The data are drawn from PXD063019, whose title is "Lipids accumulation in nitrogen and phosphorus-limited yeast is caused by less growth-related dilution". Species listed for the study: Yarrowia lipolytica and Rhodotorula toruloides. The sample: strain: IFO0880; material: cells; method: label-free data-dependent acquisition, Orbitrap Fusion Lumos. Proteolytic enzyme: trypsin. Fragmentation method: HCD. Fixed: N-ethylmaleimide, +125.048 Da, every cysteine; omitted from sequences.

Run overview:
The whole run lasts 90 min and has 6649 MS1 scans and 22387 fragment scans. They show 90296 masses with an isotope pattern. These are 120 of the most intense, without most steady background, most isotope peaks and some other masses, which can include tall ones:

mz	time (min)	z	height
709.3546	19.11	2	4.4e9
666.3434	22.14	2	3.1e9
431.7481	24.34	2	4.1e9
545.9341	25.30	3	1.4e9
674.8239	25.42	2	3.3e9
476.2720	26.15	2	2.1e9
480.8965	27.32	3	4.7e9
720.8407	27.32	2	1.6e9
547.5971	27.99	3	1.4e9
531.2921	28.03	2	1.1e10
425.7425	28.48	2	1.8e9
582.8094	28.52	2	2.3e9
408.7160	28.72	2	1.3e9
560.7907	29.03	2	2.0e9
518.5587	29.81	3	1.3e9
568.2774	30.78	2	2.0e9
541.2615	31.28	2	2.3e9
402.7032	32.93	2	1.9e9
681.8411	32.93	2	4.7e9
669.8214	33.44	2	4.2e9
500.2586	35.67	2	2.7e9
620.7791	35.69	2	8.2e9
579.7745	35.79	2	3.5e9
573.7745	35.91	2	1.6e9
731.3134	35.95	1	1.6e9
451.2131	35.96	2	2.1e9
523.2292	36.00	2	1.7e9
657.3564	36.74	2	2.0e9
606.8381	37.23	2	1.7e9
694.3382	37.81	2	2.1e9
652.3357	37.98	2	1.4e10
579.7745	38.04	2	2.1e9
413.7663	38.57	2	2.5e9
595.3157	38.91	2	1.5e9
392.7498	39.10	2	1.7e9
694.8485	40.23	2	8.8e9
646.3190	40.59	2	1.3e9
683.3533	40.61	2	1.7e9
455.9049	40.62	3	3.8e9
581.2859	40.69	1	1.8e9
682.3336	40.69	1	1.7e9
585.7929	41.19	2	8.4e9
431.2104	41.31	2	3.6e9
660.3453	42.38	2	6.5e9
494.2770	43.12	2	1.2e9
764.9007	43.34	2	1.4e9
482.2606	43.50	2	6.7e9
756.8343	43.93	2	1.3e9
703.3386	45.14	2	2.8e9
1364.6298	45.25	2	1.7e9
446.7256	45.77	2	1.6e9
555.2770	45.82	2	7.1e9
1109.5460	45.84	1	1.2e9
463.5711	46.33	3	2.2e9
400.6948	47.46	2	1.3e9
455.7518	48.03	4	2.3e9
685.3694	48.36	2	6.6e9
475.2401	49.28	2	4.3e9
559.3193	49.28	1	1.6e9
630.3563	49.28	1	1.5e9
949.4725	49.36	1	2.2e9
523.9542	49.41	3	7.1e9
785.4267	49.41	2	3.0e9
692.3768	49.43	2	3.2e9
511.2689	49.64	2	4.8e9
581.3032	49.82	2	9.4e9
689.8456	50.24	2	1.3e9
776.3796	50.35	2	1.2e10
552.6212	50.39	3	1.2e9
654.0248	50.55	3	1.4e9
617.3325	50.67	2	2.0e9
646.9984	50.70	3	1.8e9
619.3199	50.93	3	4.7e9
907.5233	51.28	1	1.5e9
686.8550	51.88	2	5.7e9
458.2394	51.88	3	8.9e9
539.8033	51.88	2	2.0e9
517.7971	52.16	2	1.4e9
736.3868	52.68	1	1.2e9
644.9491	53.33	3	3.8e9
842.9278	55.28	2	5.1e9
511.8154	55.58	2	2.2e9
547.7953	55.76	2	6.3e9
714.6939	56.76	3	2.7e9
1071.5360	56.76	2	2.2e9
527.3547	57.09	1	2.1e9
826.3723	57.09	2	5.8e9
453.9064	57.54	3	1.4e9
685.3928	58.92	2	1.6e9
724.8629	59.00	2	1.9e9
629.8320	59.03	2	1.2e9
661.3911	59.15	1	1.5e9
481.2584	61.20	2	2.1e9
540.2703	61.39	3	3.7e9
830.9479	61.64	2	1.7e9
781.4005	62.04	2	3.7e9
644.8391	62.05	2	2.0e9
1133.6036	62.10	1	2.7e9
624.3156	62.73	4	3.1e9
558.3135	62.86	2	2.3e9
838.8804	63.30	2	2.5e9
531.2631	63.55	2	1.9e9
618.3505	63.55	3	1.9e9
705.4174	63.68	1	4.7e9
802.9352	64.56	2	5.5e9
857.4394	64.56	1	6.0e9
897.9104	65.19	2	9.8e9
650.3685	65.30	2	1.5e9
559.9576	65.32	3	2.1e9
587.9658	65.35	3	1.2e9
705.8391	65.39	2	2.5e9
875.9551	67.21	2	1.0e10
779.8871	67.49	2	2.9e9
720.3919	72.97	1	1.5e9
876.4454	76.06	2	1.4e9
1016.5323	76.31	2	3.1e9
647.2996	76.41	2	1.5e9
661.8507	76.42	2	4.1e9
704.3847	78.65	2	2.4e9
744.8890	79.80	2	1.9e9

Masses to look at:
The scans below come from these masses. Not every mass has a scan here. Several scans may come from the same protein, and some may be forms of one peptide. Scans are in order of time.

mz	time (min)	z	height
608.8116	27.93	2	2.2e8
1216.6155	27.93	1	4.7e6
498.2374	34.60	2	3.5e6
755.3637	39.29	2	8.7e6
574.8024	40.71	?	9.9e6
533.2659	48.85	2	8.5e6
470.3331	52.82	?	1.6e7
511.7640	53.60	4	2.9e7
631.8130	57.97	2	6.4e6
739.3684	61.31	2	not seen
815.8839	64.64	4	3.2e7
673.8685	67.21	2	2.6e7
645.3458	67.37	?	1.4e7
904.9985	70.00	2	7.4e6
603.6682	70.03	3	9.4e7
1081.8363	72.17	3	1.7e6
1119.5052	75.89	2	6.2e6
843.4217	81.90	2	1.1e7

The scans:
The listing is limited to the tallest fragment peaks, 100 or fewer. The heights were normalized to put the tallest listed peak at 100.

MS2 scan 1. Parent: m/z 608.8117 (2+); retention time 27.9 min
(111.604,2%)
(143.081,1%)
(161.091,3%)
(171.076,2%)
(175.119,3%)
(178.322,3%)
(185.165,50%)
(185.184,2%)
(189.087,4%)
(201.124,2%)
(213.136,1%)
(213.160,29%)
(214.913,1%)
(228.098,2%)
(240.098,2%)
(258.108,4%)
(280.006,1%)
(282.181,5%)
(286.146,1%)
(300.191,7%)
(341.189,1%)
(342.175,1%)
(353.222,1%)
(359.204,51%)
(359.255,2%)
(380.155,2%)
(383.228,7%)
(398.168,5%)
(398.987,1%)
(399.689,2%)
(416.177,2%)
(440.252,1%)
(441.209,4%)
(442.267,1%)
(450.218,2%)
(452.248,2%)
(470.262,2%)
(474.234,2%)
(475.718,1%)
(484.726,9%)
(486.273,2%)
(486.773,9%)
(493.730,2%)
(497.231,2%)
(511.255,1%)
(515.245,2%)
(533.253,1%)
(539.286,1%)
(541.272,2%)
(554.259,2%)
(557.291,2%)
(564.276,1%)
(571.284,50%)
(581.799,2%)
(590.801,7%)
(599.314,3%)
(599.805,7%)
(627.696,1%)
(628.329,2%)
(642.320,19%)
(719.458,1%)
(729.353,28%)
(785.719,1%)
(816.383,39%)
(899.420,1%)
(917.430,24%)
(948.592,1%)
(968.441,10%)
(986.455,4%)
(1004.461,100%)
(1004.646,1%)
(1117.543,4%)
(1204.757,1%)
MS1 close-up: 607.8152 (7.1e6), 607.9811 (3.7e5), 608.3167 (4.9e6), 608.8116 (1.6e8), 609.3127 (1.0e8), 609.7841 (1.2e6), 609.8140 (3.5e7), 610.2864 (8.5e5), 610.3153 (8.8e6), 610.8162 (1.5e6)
Marked peaks: {"175.119": "y1 +R", "359.204": "y3 +PS", "474.234": "y4 +D", "571.284": "y5 +P", "642.320": "y6 +A", "729.353": "y7 +S", "816.383": "y8 +S", "917.430": "y9 +T", "1004.461": "y10 +S", "1117.543": "y11 +L", "213.160": "b2 +VL", "300.191": "b3 +S", "342.175": "y3-NH3", "554.259": "y5-NH3", "399.689": "y8-H2O++", "899.420": "y9-H2O", "450.218": "y9-H2O++", "986.455": "y10-H2O", "493.730": "y10-H2O++", "282.181": "b3-H2O", "383.228": "b4-H2O", "470.262": "b5-H2O", "557.291": "b6-H2O", "628.329": "b7-H2O", "185.165": "a2", "599.805": "prec-H2O++", "161.091": "ST-CO internal", "171.076": "ST-H2O internal", "189.087": "ST internal", "201.124": "LS internal"}
Match: VLSTSSAPDPSR, almost certain
From: RNA recognition motif-type RNA-binding protein (AAT19DRAFT_14009, A0A2T0AAF8)

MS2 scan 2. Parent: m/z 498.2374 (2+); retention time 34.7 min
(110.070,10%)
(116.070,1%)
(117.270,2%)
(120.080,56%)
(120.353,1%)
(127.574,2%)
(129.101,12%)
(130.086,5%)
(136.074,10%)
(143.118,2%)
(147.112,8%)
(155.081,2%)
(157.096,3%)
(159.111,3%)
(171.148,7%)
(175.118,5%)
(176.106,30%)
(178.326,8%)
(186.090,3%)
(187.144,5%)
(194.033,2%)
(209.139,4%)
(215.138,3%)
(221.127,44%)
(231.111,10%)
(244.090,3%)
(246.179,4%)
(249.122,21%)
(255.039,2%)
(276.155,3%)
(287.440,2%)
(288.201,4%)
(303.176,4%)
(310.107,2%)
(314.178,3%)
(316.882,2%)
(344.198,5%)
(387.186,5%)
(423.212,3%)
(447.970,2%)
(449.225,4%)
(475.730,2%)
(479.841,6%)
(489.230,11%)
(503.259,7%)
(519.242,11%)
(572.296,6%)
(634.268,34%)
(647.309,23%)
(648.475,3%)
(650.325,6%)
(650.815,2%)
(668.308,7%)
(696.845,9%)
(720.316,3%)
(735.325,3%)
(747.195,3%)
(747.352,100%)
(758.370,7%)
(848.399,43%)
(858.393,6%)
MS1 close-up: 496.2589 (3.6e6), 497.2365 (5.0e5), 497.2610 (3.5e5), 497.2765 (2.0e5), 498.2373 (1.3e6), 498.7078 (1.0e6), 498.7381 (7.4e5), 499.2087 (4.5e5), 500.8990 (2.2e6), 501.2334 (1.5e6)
Marked peaks: {"147.112": "y1 +K", "276.155": "y2 +E", "519.242": "y4 +DQ", "634.268": "y5 +D", "747.352": "y6 +L", "848.399": "y7 +T", "249.122": "b2 +FT", "720.316": "b6", "129.101": "y1-H2O", "130.086": "y1-NH3", "387.186": "y3-NH3", "231.111": "b2-H2O", "344.198": "b3-H2O", "221.127": "a2", "489.230": "prec-H2O++", "187.144": "TL-CO internal", "215.138": "TL internal", "244.090": "DQ internal", "120.080": "imm F"}
Match: FTLDDQEK, almost certain
From: FGENESH: predicted gene_13.97 protein (FGENESH: predicted gene_13.97, A0A0K3CT62)

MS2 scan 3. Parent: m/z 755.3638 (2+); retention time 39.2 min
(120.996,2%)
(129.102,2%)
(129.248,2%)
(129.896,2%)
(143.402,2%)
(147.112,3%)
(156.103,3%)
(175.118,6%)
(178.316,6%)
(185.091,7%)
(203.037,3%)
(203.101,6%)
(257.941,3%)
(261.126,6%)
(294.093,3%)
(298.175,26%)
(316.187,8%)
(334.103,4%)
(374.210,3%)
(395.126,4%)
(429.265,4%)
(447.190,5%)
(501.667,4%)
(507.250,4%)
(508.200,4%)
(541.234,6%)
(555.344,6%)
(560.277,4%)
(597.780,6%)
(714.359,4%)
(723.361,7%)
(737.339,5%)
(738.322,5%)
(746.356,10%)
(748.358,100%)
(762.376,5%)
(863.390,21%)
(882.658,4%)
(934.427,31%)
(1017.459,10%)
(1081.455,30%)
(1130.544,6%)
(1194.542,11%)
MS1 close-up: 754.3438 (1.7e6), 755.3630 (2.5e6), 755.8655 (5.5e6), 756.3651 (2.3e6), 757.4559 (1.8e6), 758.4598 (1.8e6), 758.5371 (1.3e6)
Marked peaks: {"175.118": "y1 +R", "507.250": "y5", "748.358": "y8 +PGS", "863.390": "y9 +D", "934.427": "y10 +A", "1081.455": "y11 +M[+15.9949]", "541.234": "y11++", "1194.542": "y12 +L", "597.780": "y12++", "203.101": "b2 +TT", "316.187": "b3 +L", "429.265": "b4 +L", "762.376": "b7 +M[+15.9949]AD", "1017.459": "y11-CH4SO", "1130.544": "y12-CH4SO", "185.091": "b2-H2O", "298.175": "b3-H2O", "723.361": "prec-CH4SO++", "746.356": "prec-H2O++", "261.126": "LM[+15.9949] internal", "374.210": "LLM[+15.9949] internal", "447.190": "LM[+15.9949]AD internal"}
Match: TTLLM[+15.9949]ADPGSSSASR, almost certain
From: BY PROTMAP: gi|342320658|gb|EGU12597.1| Ribosomal processing [Rhodotorula glutinis ATCC 204091] (FGENESH: predicted gene_1.172, A0A0K3CB04)

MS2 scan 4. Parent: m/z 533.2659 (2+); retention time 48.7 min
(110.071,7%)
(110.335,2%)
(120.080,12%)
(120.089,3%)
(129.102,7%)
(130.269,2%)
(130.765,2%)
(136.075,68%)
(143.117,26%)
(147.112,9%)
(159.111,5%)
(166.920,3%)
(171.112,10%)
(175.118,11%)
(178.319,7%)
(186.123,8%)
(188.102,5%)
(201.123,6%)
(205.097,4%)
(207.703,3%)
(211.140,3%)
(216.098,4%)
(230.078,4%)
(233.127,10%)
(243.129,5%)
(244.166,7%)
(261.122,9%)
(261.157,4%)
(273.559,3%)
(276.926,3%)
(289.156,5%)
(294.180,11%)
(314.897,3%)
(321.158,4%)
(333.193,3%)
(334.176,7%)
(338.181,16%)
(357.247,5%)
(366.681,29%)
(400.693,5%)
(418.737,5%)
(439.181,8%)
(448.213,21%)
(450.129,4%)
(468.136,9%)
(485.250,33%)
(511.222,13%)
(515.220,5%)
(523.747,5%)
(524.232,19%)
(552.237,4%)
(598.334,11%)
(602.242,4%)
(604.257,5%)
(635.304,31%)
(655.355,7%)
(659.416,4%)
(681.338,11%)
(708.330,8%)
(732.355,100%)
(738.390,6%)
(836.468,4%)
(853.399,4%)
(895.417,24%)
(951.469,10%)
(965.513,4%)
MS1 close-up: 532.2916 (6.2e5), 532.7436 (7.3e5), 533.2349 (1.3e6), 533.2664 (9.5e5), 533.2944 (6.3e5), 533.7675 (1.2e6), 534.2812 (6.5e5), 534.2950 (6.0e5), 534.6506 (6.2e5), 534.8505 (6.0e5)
Marked peaks: {"147.112": "y1 +K", "294.180": "y2 +F", "635.304": "y5 +PED", "732.355": "y6 +P", "366.681": "y6++", "895.417": "y7 +Y", "448.213": "y7++", "171.112": "b2 +GI", "334.176": "b3 +Y", "129.102": "y1-H2O", "143.117": "a2", "233.127": "YP-CO internal", "261.122": "YP internal", "439.181": "PPED internal", "120.080": "imm F", "136.075": "imm Y"}
Match: GIYPPEDFK, highly likely
From: Mitotic spindle assembly checkpoint protein MAD2 (Rt10032_c02g0685, A0A511K8I8)

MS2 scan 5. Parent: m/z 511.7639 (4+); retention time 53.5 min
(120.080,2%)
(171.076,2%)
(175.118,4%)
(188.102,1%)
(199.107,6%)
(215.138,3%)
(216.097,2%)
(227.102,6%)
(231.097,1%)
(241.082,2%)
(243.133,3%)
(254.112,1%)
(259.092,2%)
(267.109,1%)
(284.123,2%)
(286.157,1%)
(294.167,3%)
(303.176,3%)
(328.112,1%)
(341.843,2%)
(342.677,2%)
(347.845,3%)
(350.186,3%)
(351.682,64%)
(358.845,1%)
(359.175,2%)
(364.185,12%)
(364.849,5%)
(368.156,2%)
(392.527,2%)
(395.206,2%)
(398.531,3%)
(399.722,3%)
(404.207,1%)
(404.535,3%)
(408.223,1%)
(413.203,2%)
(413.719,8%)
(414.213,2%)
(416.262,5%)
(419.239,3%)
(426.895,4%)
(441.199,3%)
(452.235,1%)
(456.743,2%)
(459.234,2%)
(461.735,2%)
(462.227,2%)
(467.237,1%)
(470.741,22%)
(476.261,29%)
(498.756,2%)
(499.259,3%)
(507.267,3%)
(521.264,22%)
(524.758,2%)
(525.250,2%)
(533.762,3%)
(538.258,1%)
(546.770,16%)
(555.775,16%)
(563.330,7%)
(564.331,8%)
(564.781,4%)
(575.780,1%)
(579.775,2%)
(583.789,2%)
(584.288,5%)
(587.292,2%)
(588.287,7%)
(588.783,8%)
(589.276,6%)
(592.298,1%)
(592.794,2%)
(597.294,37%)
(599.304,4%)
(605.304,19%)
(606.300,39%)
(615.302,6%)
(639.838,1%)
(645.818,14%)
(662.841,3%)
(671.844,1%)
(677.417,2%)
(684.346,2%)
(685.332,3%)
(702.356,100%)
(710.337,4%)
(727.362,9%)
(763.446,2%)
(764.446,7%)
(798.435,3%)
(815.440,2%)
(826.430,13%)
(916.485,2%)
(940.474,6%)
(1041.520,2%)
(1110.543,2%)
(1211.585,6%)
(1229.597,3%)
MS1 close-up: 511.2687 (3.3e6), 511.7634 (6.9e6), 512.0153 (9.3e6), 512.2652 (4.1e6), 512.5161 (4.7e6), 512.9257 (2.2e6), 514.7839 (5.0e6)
Marked peaks: {"175.118": "y1 +R", "419.239": "y3 +PF", "476.261": "y4 +G", "605.304": "y5 +E", "702.356": "y6 +P", "351.682": "y6++", "815.440": "y7 +I", "408.223": "y7++", "916.485": "y8 +T", "294.167": "b2 +RH", "452.235": "b4 +TG", "599.304": "b5 +F", "727.362": "b6 +Q", "364.185": "b6++", "826.430": "b7 +V", "413.719": "b7++", "940.474": "b8 +N", "470.741": "b8++", "1041.520": "b9 +T", "521.264": "b9++", "347.845": "b9+++", "564.781": "b10++ +S", "1229.597": "b11 +T", "615.302": "b11++", "671.844": "b12++ +I", "459.234": "y4-NH3", "587.292": "y5-H2O", "684.346": "y6-H2O", "685.332": "y6-NH3", "342.677": "y6-H2O++", "710.337": "b6-NH3", "461.735": "b8-H2O++", "462.227": "b8-NH3++", "1110.543": "b10-H2O", "555.775": "b10-H2O++", "1211.585": "b11-H2O", "606.300": "b11-H2O++", "662.841": "b12-H2O++", "798.435": "a7", "188.102": "NT-CO internal", "199.107": "PE-CO internal", "215.138": "TI internal", "216.097": "NT internal", "227.102": "PE internal", "284.123": "PEG internal", "120.080": "imm F"}
Match: RHTGFQVNTSTIPEGPFR, almost certain
From: FGENESH: predicted gene_11.83 protein (FGENESH: predicted gene_11.83, A0A0K3CR97)

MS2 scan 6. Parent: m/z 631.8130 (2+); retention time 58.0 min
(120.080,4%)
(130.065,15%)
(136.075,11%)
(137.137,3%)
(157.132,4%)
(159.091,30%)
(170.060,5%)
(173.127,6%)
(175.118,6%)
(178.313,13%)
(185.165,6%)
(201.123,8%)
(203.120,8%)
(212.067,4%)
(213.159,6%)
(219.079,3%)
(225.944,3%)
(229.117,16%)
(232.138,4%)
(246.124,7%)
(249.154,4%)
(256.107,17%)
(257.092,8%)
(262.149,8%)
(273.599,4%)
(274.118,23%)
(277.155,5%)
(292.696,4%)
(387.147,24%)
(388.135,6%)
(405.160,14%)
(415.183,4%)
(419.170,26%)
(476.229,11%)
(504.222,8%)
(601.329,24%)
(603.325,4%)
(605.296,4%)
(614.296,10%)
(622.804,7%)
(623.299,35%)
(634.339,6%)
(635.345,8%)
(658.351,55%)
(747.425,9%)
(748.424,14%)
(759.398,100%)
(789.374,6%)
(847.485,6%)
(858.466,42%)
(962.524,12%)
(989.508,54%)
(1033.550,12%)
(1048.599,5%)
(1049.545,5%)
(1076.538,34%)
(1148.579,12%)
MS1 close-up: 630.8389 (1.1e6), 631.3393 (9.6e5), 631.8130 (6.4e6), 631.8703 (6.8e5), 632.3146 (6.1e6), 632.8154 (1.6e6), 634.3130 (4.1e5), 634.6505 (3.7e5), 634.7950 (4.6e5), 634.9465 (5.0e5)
Marked peaks: {"175.118": "y1 +R", "262.149": "y2 +S", "601.329": "y5 +PIE", "658.351": "y6 +G", "759.398": "y7 +T", "858.466": "y8 +V", "989.508": "y9 +M", "1076.538": "y10 +S", "274.118": "b2 +WS", "405.160": "b3 +M", "504.222": "b4 +V", "256.107": "b2-H2O", "387.147": "b3-H2O", "246.124": "a2", "476.229": "a4", "622.804": "prec-H2O++", "623.299": "prec-NH3++", "173.127": "VT-CO internal", "201.123": "VT internal", "219.079": "SM internal", "159.091": "imm W"}
Match: WSMVTGPIESR, almost certain
From: BY PROTMAP: gi|647399248|emb|CDR43813.1| RHTO0S08e06194g1_1 [Rhodosporidium toruloides] (FGENESH: predicted gene_5.509, A0A0K3CDV5)

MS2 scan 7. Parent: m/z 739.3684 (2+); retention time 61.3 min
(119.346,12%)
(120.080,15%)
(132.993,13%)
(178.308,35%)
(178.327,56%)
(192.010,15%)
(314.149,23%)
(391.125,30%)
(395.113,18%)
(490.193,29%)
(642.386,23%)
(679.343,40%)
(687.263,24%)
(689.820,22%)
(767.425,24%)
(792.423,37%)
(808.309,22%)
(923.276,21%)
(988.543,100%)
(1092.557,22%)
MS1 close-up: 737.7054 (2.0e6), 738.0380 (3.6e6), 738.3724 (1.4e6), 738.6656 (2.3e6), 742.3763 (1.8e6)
Marked peaks: no assignments
Match: none found

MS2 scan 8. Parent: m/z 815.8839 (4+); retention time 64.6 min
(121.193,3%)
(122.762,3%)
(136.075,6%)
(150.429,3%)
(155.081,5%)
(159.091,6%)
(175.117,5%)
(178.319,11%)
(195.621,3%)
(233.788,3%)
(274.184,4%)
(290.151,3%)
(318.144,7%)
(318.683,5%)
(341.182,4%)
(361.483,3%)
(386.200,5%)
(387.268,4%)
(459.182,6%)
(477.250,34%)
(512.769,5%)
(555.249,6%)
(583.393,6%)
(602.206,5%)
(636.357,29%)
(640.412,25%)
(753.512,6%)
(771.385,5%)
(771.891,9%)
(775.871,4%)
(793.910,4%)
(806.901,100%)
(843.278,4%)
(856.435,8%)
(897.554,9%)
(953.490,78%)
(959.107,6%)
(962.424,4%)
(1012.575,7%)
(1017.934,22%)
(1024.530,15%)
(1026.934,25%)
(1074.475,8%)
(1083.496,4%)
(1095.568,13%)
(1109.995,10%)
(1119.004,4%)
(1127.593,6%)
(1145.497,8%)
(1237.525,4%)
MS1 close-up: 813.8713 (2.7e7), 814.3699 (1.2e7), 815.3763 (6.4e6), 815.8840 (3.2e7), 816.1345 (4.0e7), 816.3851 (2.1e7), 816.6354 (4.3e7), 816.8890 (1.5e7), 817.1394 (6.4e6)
Marked peaks: {"175.117": "y1 +R", "636.357": "y6", "318.683": "y6++", "856.435": "y8 +GY", "953.490": "y9 +P", "477.250": "y9++", "1024.530": "y10 +A", "512.769": "y10++", "1095.568": "y11 +A", "959.107": "y27+++", "386.200": "b4", "962.424": "b18++", "1026.934": "b19++ +E", "1083.496": "b20++ +L", "1119.004": "b21++ +A", "555.249": "b5-NH3", "1017.934": "b19-H2O++", "1074.475": "b20-H2O++", "1109.995": "b21-H2O++", "1145.497": "b22-H2O++", "155.081": "PG internal", "318.144": "PGY internal", "136.075": "imm Y", "159.091": "imm W"}
Match: QSGLWDGASMGRPSYSQDELAAPGYPLGHGR, highly likely
From: BY PROTMAP: gi|342320908|gb|EGU12846.1| Proteophosphoglycan ppg4 [Rhodotorula glutinis ATCC 204091] (FGENESH: predicted gene_5.222, A0A0K3CHZ4)

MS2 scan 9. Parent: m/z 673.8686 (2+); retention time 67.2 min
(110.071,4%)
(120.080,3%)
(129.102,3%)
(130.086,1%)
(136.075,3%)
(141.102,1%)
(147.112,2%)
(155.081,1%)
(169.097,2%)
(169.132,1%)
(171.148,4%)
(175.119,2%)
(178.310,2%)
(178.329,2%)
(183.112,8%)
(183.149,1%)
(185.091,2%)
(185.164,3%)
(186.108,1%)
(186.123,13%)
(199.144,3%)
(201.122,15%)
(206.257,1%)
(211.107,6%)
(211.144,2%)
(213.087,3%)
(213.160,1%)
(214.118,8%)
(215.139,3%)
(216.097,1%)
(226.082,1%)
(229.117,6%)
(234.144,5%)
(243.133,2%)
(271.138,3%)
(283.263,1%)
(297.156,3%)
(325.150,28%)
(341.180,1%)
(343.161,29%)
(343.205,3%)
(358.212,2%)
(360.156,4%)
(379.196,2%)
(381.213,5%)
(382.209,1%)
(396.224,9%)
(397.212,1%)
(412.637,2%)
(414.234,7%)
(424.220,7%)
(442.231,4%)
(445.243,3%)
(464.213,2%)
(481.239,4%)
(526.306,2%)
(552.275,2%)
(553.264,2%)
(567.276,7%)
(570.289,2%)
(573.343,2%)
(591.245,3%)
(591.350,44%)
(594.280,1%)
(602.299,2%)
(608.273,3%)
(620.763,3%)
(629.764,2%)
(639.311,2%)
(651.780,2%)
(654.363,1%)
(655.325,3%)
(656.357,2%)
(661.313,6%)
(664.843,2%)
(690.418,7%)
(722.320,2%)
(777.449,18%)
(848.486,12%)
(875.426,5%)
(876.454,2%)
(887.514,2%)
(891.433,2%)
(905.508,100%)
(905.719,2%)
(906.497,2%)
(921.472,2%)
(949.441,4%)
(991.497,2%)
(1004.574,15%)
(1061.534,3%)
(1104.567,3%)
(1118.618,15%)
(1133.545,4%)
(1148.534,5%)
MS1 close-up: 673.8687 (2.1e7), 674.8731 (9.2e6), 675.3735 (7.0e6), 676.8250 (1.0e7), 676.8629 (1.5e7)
Marked peaks: {"147.112": "y1 +K", "234.144": "y2 +S", "381.213": "y3 +F", "591.350": "y5 +PL", "690.418": "y6 +V", "777.449": "y7 +S", "848.486": "y8 +A", "905.508": "y9 +G", "1004.574": "y10 +V", "1118.618": "y11 +N", "229.117": "b2 +EV", "343.161": "b3 +N", "442.231": "b4 +V", "570.289": "b6 +GA", "129.102": "y1-H2O", "130.086": "y1-NH3", "573.343": "y5-H2O", "211.107": "b2-H2O", "325.150": "b3-H2O", "424.220": "b4-H2O", "481.239": "b5-H2O", "552.275": "b6-H2O", "553.264": "b6-NH3", "639.311": "b7-H2O", "201.122": "a2", "414.234": "a4", "183.149": "PL-CO internal", "186.123": "VN-CO internal", "211.144": "PL internal", "214.118": "VN internal", "216.097": "GAS internal", "271.138": "NVG internal", "358.212": "PLF internal", "445.243": "PLFS internal", "120.080": "imm F"}
Match: EVNVGASVPLFSK, almost certain
From: BY PROTMAP: gi|647399248|emb|CDR43813.1| RHTO0S08e06194g1_1 [Rhodosporidium toruloides] (FGENESH: predicted gene_5.509, A0A0K3CDV5)

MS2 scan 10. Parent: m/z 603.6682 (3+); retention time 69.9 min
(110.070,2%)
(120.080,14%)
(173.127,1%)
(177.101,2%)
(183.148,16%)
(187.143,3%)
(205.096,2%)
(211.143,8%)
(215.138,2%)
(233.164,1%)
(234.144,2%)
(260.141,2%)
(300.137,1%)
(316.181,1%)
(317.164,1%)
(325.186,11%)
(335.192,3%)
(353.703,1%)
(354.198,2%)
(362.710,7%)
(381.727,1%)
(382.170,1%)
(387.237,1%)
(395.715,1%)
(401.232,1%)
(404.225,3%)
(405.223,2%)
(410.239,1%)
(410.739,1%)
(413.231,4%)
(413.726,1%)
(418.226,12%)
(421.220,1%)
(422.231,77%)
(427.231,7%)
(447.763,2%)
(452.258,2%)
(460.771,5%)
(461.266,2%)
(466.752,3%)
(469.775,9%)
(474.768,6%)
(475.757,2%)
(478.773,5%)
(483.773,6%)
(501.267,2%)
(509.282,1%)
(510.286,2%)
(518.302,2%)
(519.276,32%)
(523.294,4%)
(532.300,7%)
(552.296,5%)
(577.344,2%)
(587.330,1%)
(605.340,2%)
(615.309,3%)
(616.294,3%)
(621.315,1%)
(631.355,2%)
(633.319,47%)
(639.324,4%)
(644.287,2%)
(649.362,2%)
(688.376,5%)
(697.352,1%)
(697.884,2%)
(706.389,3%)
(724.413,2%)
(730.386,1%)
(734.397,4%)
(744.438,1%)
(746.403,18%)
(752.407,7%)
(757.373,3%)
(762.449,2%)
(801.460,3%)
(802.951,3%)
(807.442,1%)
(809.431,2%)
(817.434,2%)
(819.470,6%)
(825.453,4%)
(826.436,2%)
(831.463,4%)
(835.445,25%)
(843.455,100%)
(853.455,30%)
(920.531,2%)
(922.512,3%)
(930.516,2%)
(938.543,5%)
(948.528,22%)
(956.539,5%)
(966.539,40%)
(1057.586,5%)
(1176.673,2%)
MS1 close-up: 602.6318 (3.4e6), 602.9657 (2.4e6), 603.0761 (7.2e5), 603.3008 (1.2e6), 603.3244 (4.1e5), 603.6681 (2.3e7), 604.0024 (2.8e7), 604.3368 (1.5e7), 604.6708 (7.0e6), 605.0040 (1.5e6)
Marked peaks: {"234.144": "y2 +SK", "335.192": "y3 +T", "519.276": "y5 +PS", "260.141": "y5++", "633.319": "y6 +N", "317.164": "y6++", "746.403": "y7 +I", "843.455": "y8 +P", "956.539": "y9 +L", "478.773": "y9++", "1057.586": "y10 +T", "697.884": "y13++ +HSI", "802.951": "y15++ +PI", "831.463": "y16++ +G", "205.096": "b2 +FG", "552.296": "b5 +PIH", "639.324": "b6 +S", "752.407": "b7 +I", "853.455": "b8 +T", "427.231": "b8++", "966.539": "b9 +L", "483.773": "b9++", "532.300": "b10++ +P", "1176.673": "b11 +I", "501.267": "y5-H2O", "615.309": "y6-H2O", "616.294": "y6-NH3", "825.453": "y8-H2O", "826.436": "y8-NH3", "621.315": "b6-H2O", "734.397": "b7-H2O", "835.445": "b8-H2O", "418.226": "b8-H2O++", "948.528": "b9-H2O", "474.768": "b9-H2O++", "523.294": "b10-H2O++", "177.101": "a2", "724.413": "a7", "938.543": "a9", "183.148": "PI-CO internal", "187.143": "IT-CO internal", "211.143": "PI internal", "215.138": "IT internal", "325.186": "PIN internal", "405.223": "GPIH internal", "649.362": "PIHSIT internal", "110.070": "imm H", "120.080": "imm F"}
Match: FGPIHSITLPINPSTSK, almost certain
From: BY PROTMAP: gi|342320658|gb|EGU12597.1| Ribosomal processing [Rhodotorula glutinis ATCC 204091] (FGENESH: predicted gene_1.172, A0A0K3CB04)

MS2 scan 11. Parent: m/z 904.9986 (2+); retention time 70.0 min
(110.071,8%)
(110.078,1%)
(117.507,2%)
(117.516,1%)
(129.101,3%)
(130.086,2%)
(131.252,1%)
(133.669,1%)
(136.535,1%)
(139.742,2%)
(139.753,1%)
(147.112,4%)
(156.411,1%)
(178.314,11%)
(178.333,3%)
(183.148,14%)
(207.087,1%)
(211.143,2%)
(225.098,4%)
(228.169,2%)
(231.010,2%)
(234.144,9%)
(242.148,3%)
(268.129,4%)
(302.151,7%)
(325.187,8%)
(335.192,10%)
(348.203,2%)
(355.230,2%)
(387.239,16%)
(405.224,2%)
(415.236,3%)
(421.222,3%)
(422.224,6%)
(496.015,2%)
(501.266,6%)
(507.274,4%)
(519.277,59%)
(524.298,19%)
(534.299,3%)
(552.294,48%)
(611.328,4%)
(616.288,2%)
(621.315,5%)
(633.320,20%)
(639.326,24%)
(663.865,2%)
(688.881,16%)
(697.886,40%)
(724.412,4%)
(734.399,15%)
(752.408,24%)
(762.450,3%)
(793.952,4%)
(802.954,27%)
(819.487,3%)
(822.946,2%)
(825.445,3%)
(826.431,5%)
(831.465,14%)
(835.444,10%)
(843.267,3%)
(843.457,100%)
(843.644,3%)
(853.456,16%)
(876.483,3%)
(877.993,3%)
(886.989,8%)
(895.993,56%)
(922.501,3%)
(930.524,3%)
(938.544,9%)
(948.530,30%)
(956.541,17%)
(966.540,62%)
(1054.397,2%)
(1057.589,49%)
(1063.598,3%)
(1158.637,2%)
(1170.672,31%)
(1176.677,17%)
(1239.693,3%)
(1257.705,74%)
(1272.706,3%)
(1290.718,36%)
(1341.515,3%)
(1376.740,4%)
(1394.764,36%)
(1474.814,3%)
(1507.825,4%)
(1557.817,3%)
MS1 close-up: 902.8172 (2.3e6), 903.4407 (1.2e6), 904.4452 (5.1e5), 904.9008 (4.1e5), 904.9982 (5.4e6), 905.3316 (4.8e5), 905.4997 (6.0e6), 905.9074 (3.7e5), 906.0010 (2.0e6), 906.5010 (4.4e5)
The same neutral mass as scan 10, in a different charge state and at about the same time. Shared peaks include that scan's y5, y6, y8, y9, y10, y13++, y15++ and y16++.
Marked peaks: {"147.112": "y1 +K", "234.144": "y2 +S", "335.192": "y3 +T", "422.224": "y4 +S", "519.277": "y5 +P", "633.320": "y6 +N", "843.457": "y8 +PI", "956.541": "y9 +L", "1057.589": "y10 +T", "1170.672": "y11 +I", "1257.705": "y12 +S", "1394.764": "y13 +H", "697.886": "y13++", "802.954": "y15++ +PI", "831.465": "y16++ +G", "302.151": "b3 +FGP", "415.236": "b4 +I", "552.294": "b5 +H", "639.326": "b6 +S", "752.408": "b7 +I", "853.456": "b8 +T", "966.540": "b9 +L", "1063.598": "b10 +P", "1176.677": "b11 +I", "1290.718": "b12 +N", "1474.814": "b14 +PS", "129.101": "y1-H2O", "130.086": "y1-NH3", "501.266": "y5-H2O", "616.288": "y6-NH3", "825.445": "y8-H2O", "826.431": "y8-NH3", "1239.693": "y12-H2O", "1376.740": "y13-H2O", "688.881": "y13-H2O++", "793.952": "y15-H2O++", "621.315": "b6-H2O", "734.399": "b7-H2O", "835.444": "b8-H2O", "948.530": "b9-H2O", "1272.706": "b12-H2O", "822.946": "b16-H2O++", "387.239": "a4", "524.298": "a5", "611.328": "a6", "724.412": "a7", "938.544": "a9", "895.993": "prec-H2O++", "183.148": "PI-CO internal", "207.087": "HS-H2O internal", "211.143": "PI internal", "225.098": "HS internal", "325.187": "PIN internal", "348.203": "PIH internal", "405.224": "GPIH internal", "110.071": "imm H"}
Match: FGPIHSITLPINPSTSK, almost certain
From: BY PROTMAP: gi|342320658|gb|EGU12597.1| Ribosomal processing [Rhodotorula glutinis ATCC 204091] (FGENESH: predicted gene_1.172, A0A0K3CB04)

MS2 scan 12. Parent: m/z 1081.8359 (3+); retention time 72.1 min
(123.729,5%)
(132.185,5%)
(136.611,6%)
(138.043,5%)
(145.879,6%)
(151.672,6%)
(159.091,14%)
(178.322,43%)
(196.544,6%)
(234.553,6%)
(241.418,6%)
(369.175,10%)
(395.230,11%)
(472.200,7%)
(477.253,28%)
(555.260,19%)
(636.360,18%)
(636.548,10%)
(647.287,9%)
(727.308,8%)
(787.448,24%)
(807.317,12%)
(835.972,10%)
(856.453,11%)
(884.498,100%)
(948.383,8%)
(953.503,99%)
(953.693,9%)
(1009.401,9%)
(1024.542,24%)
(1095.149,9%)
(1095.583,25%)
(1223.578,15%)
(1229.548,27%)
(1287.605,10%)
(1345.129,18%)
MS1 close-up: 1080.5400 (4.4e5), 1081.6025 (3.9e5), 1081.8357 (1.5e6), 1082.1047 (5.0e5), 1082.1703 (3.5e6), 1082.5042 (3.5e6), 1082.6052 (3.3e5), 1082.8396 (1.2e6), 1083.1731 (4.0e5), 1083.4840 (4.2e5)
Compared with scan 8, the neutral mass is about 17.02 Da lighter. Shared peaks include that scan's y6, y8, y9, y9++, y10 and y11. Shifted by that mass: that scan's b4 to 369.175.
Marked peaks: {"636.360": "y6", "856.453": "y8 +GY", "953.503": "y9 +P", "477.253": "y9++", "1024.542": "y10 +A", "1095.583": "y11 +A", "1223.578": "y23++", "1287.605": "y25++ +GA", "1345.129": "y26++ +D", "369.175": "b4", "555.260": "b5 +W", "727.308": "b7 +DG", "1229.548": "b12", "1009.401": "b19-H2O++", "159.091": "imm W"}
Match: [-17.0265]-QSGLWDGASMGRPSYSQDELAAPGYPLGHGR, highly likely
From: BY PROTMAP: gi|342320908|gb|EGU12846.1| Proteophosphoglycan ppg4 [Rhodotorula glutinis ATCC 204091] (FGENESH: predicted gene_5.222, A0A0K3CHZ4)

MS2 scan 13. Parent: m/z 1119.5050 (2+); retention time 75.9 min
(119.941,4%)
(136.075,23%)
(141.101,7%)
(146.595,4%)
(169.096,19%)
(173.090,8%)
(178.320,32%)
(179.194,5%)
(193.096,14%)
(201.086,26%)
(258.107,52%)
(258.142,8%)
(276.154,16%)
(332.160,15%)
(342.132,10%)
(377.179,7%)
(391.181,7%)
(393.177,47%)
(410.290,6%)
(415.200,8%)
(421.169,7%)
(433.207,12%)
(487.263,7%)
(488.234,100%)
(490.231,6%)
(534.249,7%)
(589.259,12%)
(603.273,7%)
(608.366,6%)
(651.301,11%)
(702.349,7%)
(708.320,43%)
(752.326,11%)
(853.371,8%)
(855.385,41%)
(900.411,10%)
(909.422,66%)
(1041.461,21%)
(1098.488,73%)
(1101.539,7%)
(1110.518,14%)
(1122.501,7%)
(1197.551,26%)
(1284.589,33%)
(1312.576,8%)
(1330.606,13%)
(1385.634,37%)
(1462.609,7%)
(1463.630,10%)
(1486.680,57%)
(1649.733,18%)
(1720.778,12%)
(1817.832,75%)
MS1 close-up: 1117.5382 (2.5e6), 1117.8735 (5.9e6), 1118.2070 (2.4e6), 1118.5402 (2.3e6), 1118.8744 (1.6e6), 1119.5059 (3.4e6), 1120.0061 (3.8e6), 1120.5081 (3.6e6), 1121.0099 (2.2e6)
Marked peaks: {"276.154": "y2 +EK", "391.181": "y3 +D", "488.234": "y4 +P", "651.301": "y5 +Y", "708.320": "y6 +G", "855.385": "y7 +F", "1098.488": "y9 +GW", "1284.589": "y11 +SV", "1385.634": "y12 +T", "1486.680": "y13 +T", "1649.733": "y14 +Y", "1720.778": "y15 +A", "1817.832": "y16 +P", "909.422": "y16++", "201.086": "b2 +AE", "258.107": "b3 +G", "421.169": "b4 +Y", "589.259": "b6 +PA", "752.326": "b7 +Y", "853.371": "b8 +T", "1041.461": "b10 +TS", "1197.551": "b12 +VG", "258.142": "y2-H2O", "900.411": "y16-H2O++", "1122.501": "b11-H2O", "173.090": "a2", "393.177": "a4", "141.101": "PA-CO internal", "169.096": "PA internal", "332.160": "YPA internal", "433.207": "PAYT internal", "136.075": "imm Y"}
Match: AEGYPAYTTSVGWFGYPDEK, almost certain
From: Mandelate racemase/muconate lactonizing enzyme (Rt10032_c03g1455, A0A511KAP4)

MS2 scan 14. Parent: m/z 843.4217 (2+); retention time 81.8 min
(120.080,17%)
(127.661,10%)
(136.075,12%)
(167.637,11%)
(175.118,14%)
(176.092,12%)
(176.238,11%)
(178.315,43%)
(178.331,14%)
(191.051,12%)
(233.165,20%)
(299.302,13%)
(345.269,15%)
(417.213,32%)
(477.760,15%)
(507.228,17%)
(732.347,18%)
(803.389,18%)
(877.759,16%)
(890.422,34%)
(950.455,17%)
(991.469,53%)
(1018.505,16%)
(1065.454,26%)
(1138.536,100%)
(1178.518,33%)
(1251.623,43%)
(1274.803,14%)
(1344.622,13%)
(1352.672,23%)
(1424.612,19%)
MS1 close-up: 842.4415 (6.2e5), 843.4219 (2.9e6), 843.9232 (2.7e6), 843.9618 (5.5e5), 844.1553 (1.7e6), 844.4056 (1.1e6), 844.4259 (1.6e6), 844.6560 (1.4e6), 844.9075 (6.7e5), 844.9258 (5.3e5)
Marked peaks: {"175.118": "y1 +R", "732.347": "y6", "803.389": "y7 +A", "890.422": "y8 +S", "991.469": "y9 +T", "1138.536": "y10 +F", "1251.623": "y11 +L", "1352.672": "y12 +T", "417.213": "b4-H2O", "120.080": "imm F", "136.075": "imm Y"}
Match: YGLTLFTSADEALER, almost certain
From: Mitotic spindle assembly checkpoint protein MAD2 (Rt10032_c02g0685, A0A511K8I8)

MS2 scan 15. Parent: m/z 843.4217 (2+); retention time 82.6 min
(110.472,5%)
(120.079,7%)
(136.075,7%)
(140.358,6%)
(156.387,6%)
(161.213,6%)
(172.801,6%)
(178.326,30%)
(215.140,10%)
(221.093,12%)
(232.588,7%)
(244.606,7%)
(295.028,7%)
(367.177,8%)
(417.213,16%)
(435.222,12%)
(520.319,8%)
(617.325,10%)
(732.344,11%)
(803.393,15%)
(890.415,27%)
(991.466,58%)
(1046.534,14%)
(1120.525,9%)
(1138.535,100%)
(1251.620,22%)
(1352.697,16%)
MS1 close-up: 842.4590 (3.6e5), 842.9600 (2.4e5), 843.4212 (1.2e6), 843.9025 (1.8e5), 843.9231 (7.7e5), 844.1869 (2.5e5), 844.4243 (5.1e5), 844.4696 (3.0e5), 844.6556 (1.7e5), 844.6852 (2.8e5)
Same precursor as scan 14. Shared peaks include scan 14's y6, y7, y8, y9, y10 and y11.
Marked peaks: {"617.325": "y5", "732.344": "y6 +D", "803.393": "y7 +A", "890.415": "y8 +S", "991.466": "y9 +T", "1138.535": "y10 +F", "1251.620": "y11 +L", "221.093": "b2 +YG", "435.222": "b4 +LT", "1120.525": "y10-H2O", "417.213": "b4-H2O", "215.140": "LT internal", "120.079": "imm F", "136.075": "imm Y"}
Match: YGLTLFTSADEALER, almost certain
From: Mitotic spindle assembly checkpoint protein MAD2 (Rt10032_c02g0685, A0A511K8I8)

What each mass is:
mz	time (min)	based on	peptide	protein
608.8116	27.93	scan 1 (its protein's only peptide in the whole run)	VLSTSSAPDPSR	RNA recognition motif-type RNA-binding protein (A0A2T0AAF8) (rests on one peptide)
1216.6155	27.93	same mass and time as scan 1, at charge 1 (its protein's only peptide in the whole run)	VLSTSSAPDPSR	RNA recognition motif-type RNA-binding protein (A0A2T0AAF8) (rests on one peptide)
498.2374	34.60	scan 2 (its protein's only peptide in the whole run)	FTLDDQEK	FGENESH: predicted gene_13.97 protein (A0A0K3CT62) (rests on one peptide)
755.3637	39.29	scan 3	TTLLM[+15.9949]ADPGSSSASR	BY PROTMAP: gi|342320658|gb|EGU12597.1| Ribosomal processing [Rhodotorula glutinis ATCC 204091] (A0A0K3CB04)
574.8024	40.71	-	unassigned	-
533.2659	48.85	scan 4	GIYPPEDFK	Mitotic spindle assembly checkpoint protein MAD2 (A0A511K8I8)
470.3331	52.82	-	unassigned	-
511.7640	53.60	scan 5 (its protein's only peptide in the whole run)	RHTGFQVNTSTIPEGPFR	FGENESH: predicted gene_11.83 protein (A0A0K3CR97) (rests on one peptide)
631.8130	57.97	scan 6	WSMVTGPIESR	BY PROTMAP: gi|647399248|emb|CDR43813.1| RHTO0S08e06194g1_1 [Rhodosporidium toruloides] (A0A0K3CDV5)
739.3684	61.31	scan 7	unassigned	-
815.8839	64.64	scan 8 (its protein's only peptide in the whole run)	QSGLWDGASMGRPSYSQDELAAPGYPLGHGR	BY PROTMAP: gi|342320908|gb|EGU12846.1| Proteophosphoglycan ppg4 [Rhodotorula glutinis ATCC 204091] (A0A0K3CHZ4) (rests on one peptide)
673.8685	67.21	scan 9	EVNVGASVPLFSK	BY PROTMAP: gi|647399248|emb|CDR43813.1| RHTO0S08e06194g1_1 [Rhodosporidium toruloides] (A0A0K3CDV5)
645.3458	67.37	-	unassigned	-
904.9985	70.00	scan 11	FGPIHSITLPINPSTSK	BY PROTMAP: gi|342320658|gb|EGU12597.1| Ribosomal processing [Rhodotorula glutinis ATCC 204091] (A0A0K3CB04)
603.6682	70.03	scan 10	FGPIHSITLPINPSTSK	BY PROTMAP: gi|342320658|gb|EGU12597.1| Ribosomal processing [Rhodotorula glutinis ATCC 204091] (A0A0K3CB04)
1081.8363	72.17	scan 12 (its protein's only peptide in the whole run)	[-17.0265]-QSGLWDGASMGRPSYSQDELAAPGYPLGHGR	BY PROTMAP: gi|342320908|gb|EGU12846.1| Proteophosphoglycan ppg4 [Rhodotorula glutinis ATCC 204091] (A0A0K3CHZ4) (rests on one peptide)
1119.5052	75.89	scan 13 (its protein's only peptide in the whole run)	AEGYPAYTTSVGWFGYPDEK	Mandelate racemase/muconate lactonizing enzyme (A0A511KAP4) (rests on one peptide)
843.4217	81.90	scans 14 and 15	YGLTLFTSADEALER	Mitotic spindle assembly checkpoint protein MAD2 (A0A511K8I8)

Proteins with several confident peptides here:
- Scans 3, 10 and 11: 2 peptides of BY PROTMAP: gi|342320658|gb|EGU12597.1| Ribosomal processing [Rhodotorula glutinis ATCC 204091] (FGENESH: predicted gene_1.172, A0A0K3CB04). These scans cover residues 443-459 and 705-719 of its 1132 residues.
- Scans 4, 14 and 15: 2 peptides of Mitotic spindle assembly checkpoint protein MAD2 (Rt10032_c02g0685, A0A511K8I8). These scans cover residues 36-44 and 49-63 of its 224 residues.
- Scans 6 and 9: 2 peptides of BY PROTMAP: gi|647399248|emb|CDR43813.1| RHTO0S08e06194g1_1 [Rhodosporidium toruloides] (FGENESH: predicted gene_5.509, A0A0K3CDV5). These scans cover residues 316-328 and 425-435 of its 1241 residues.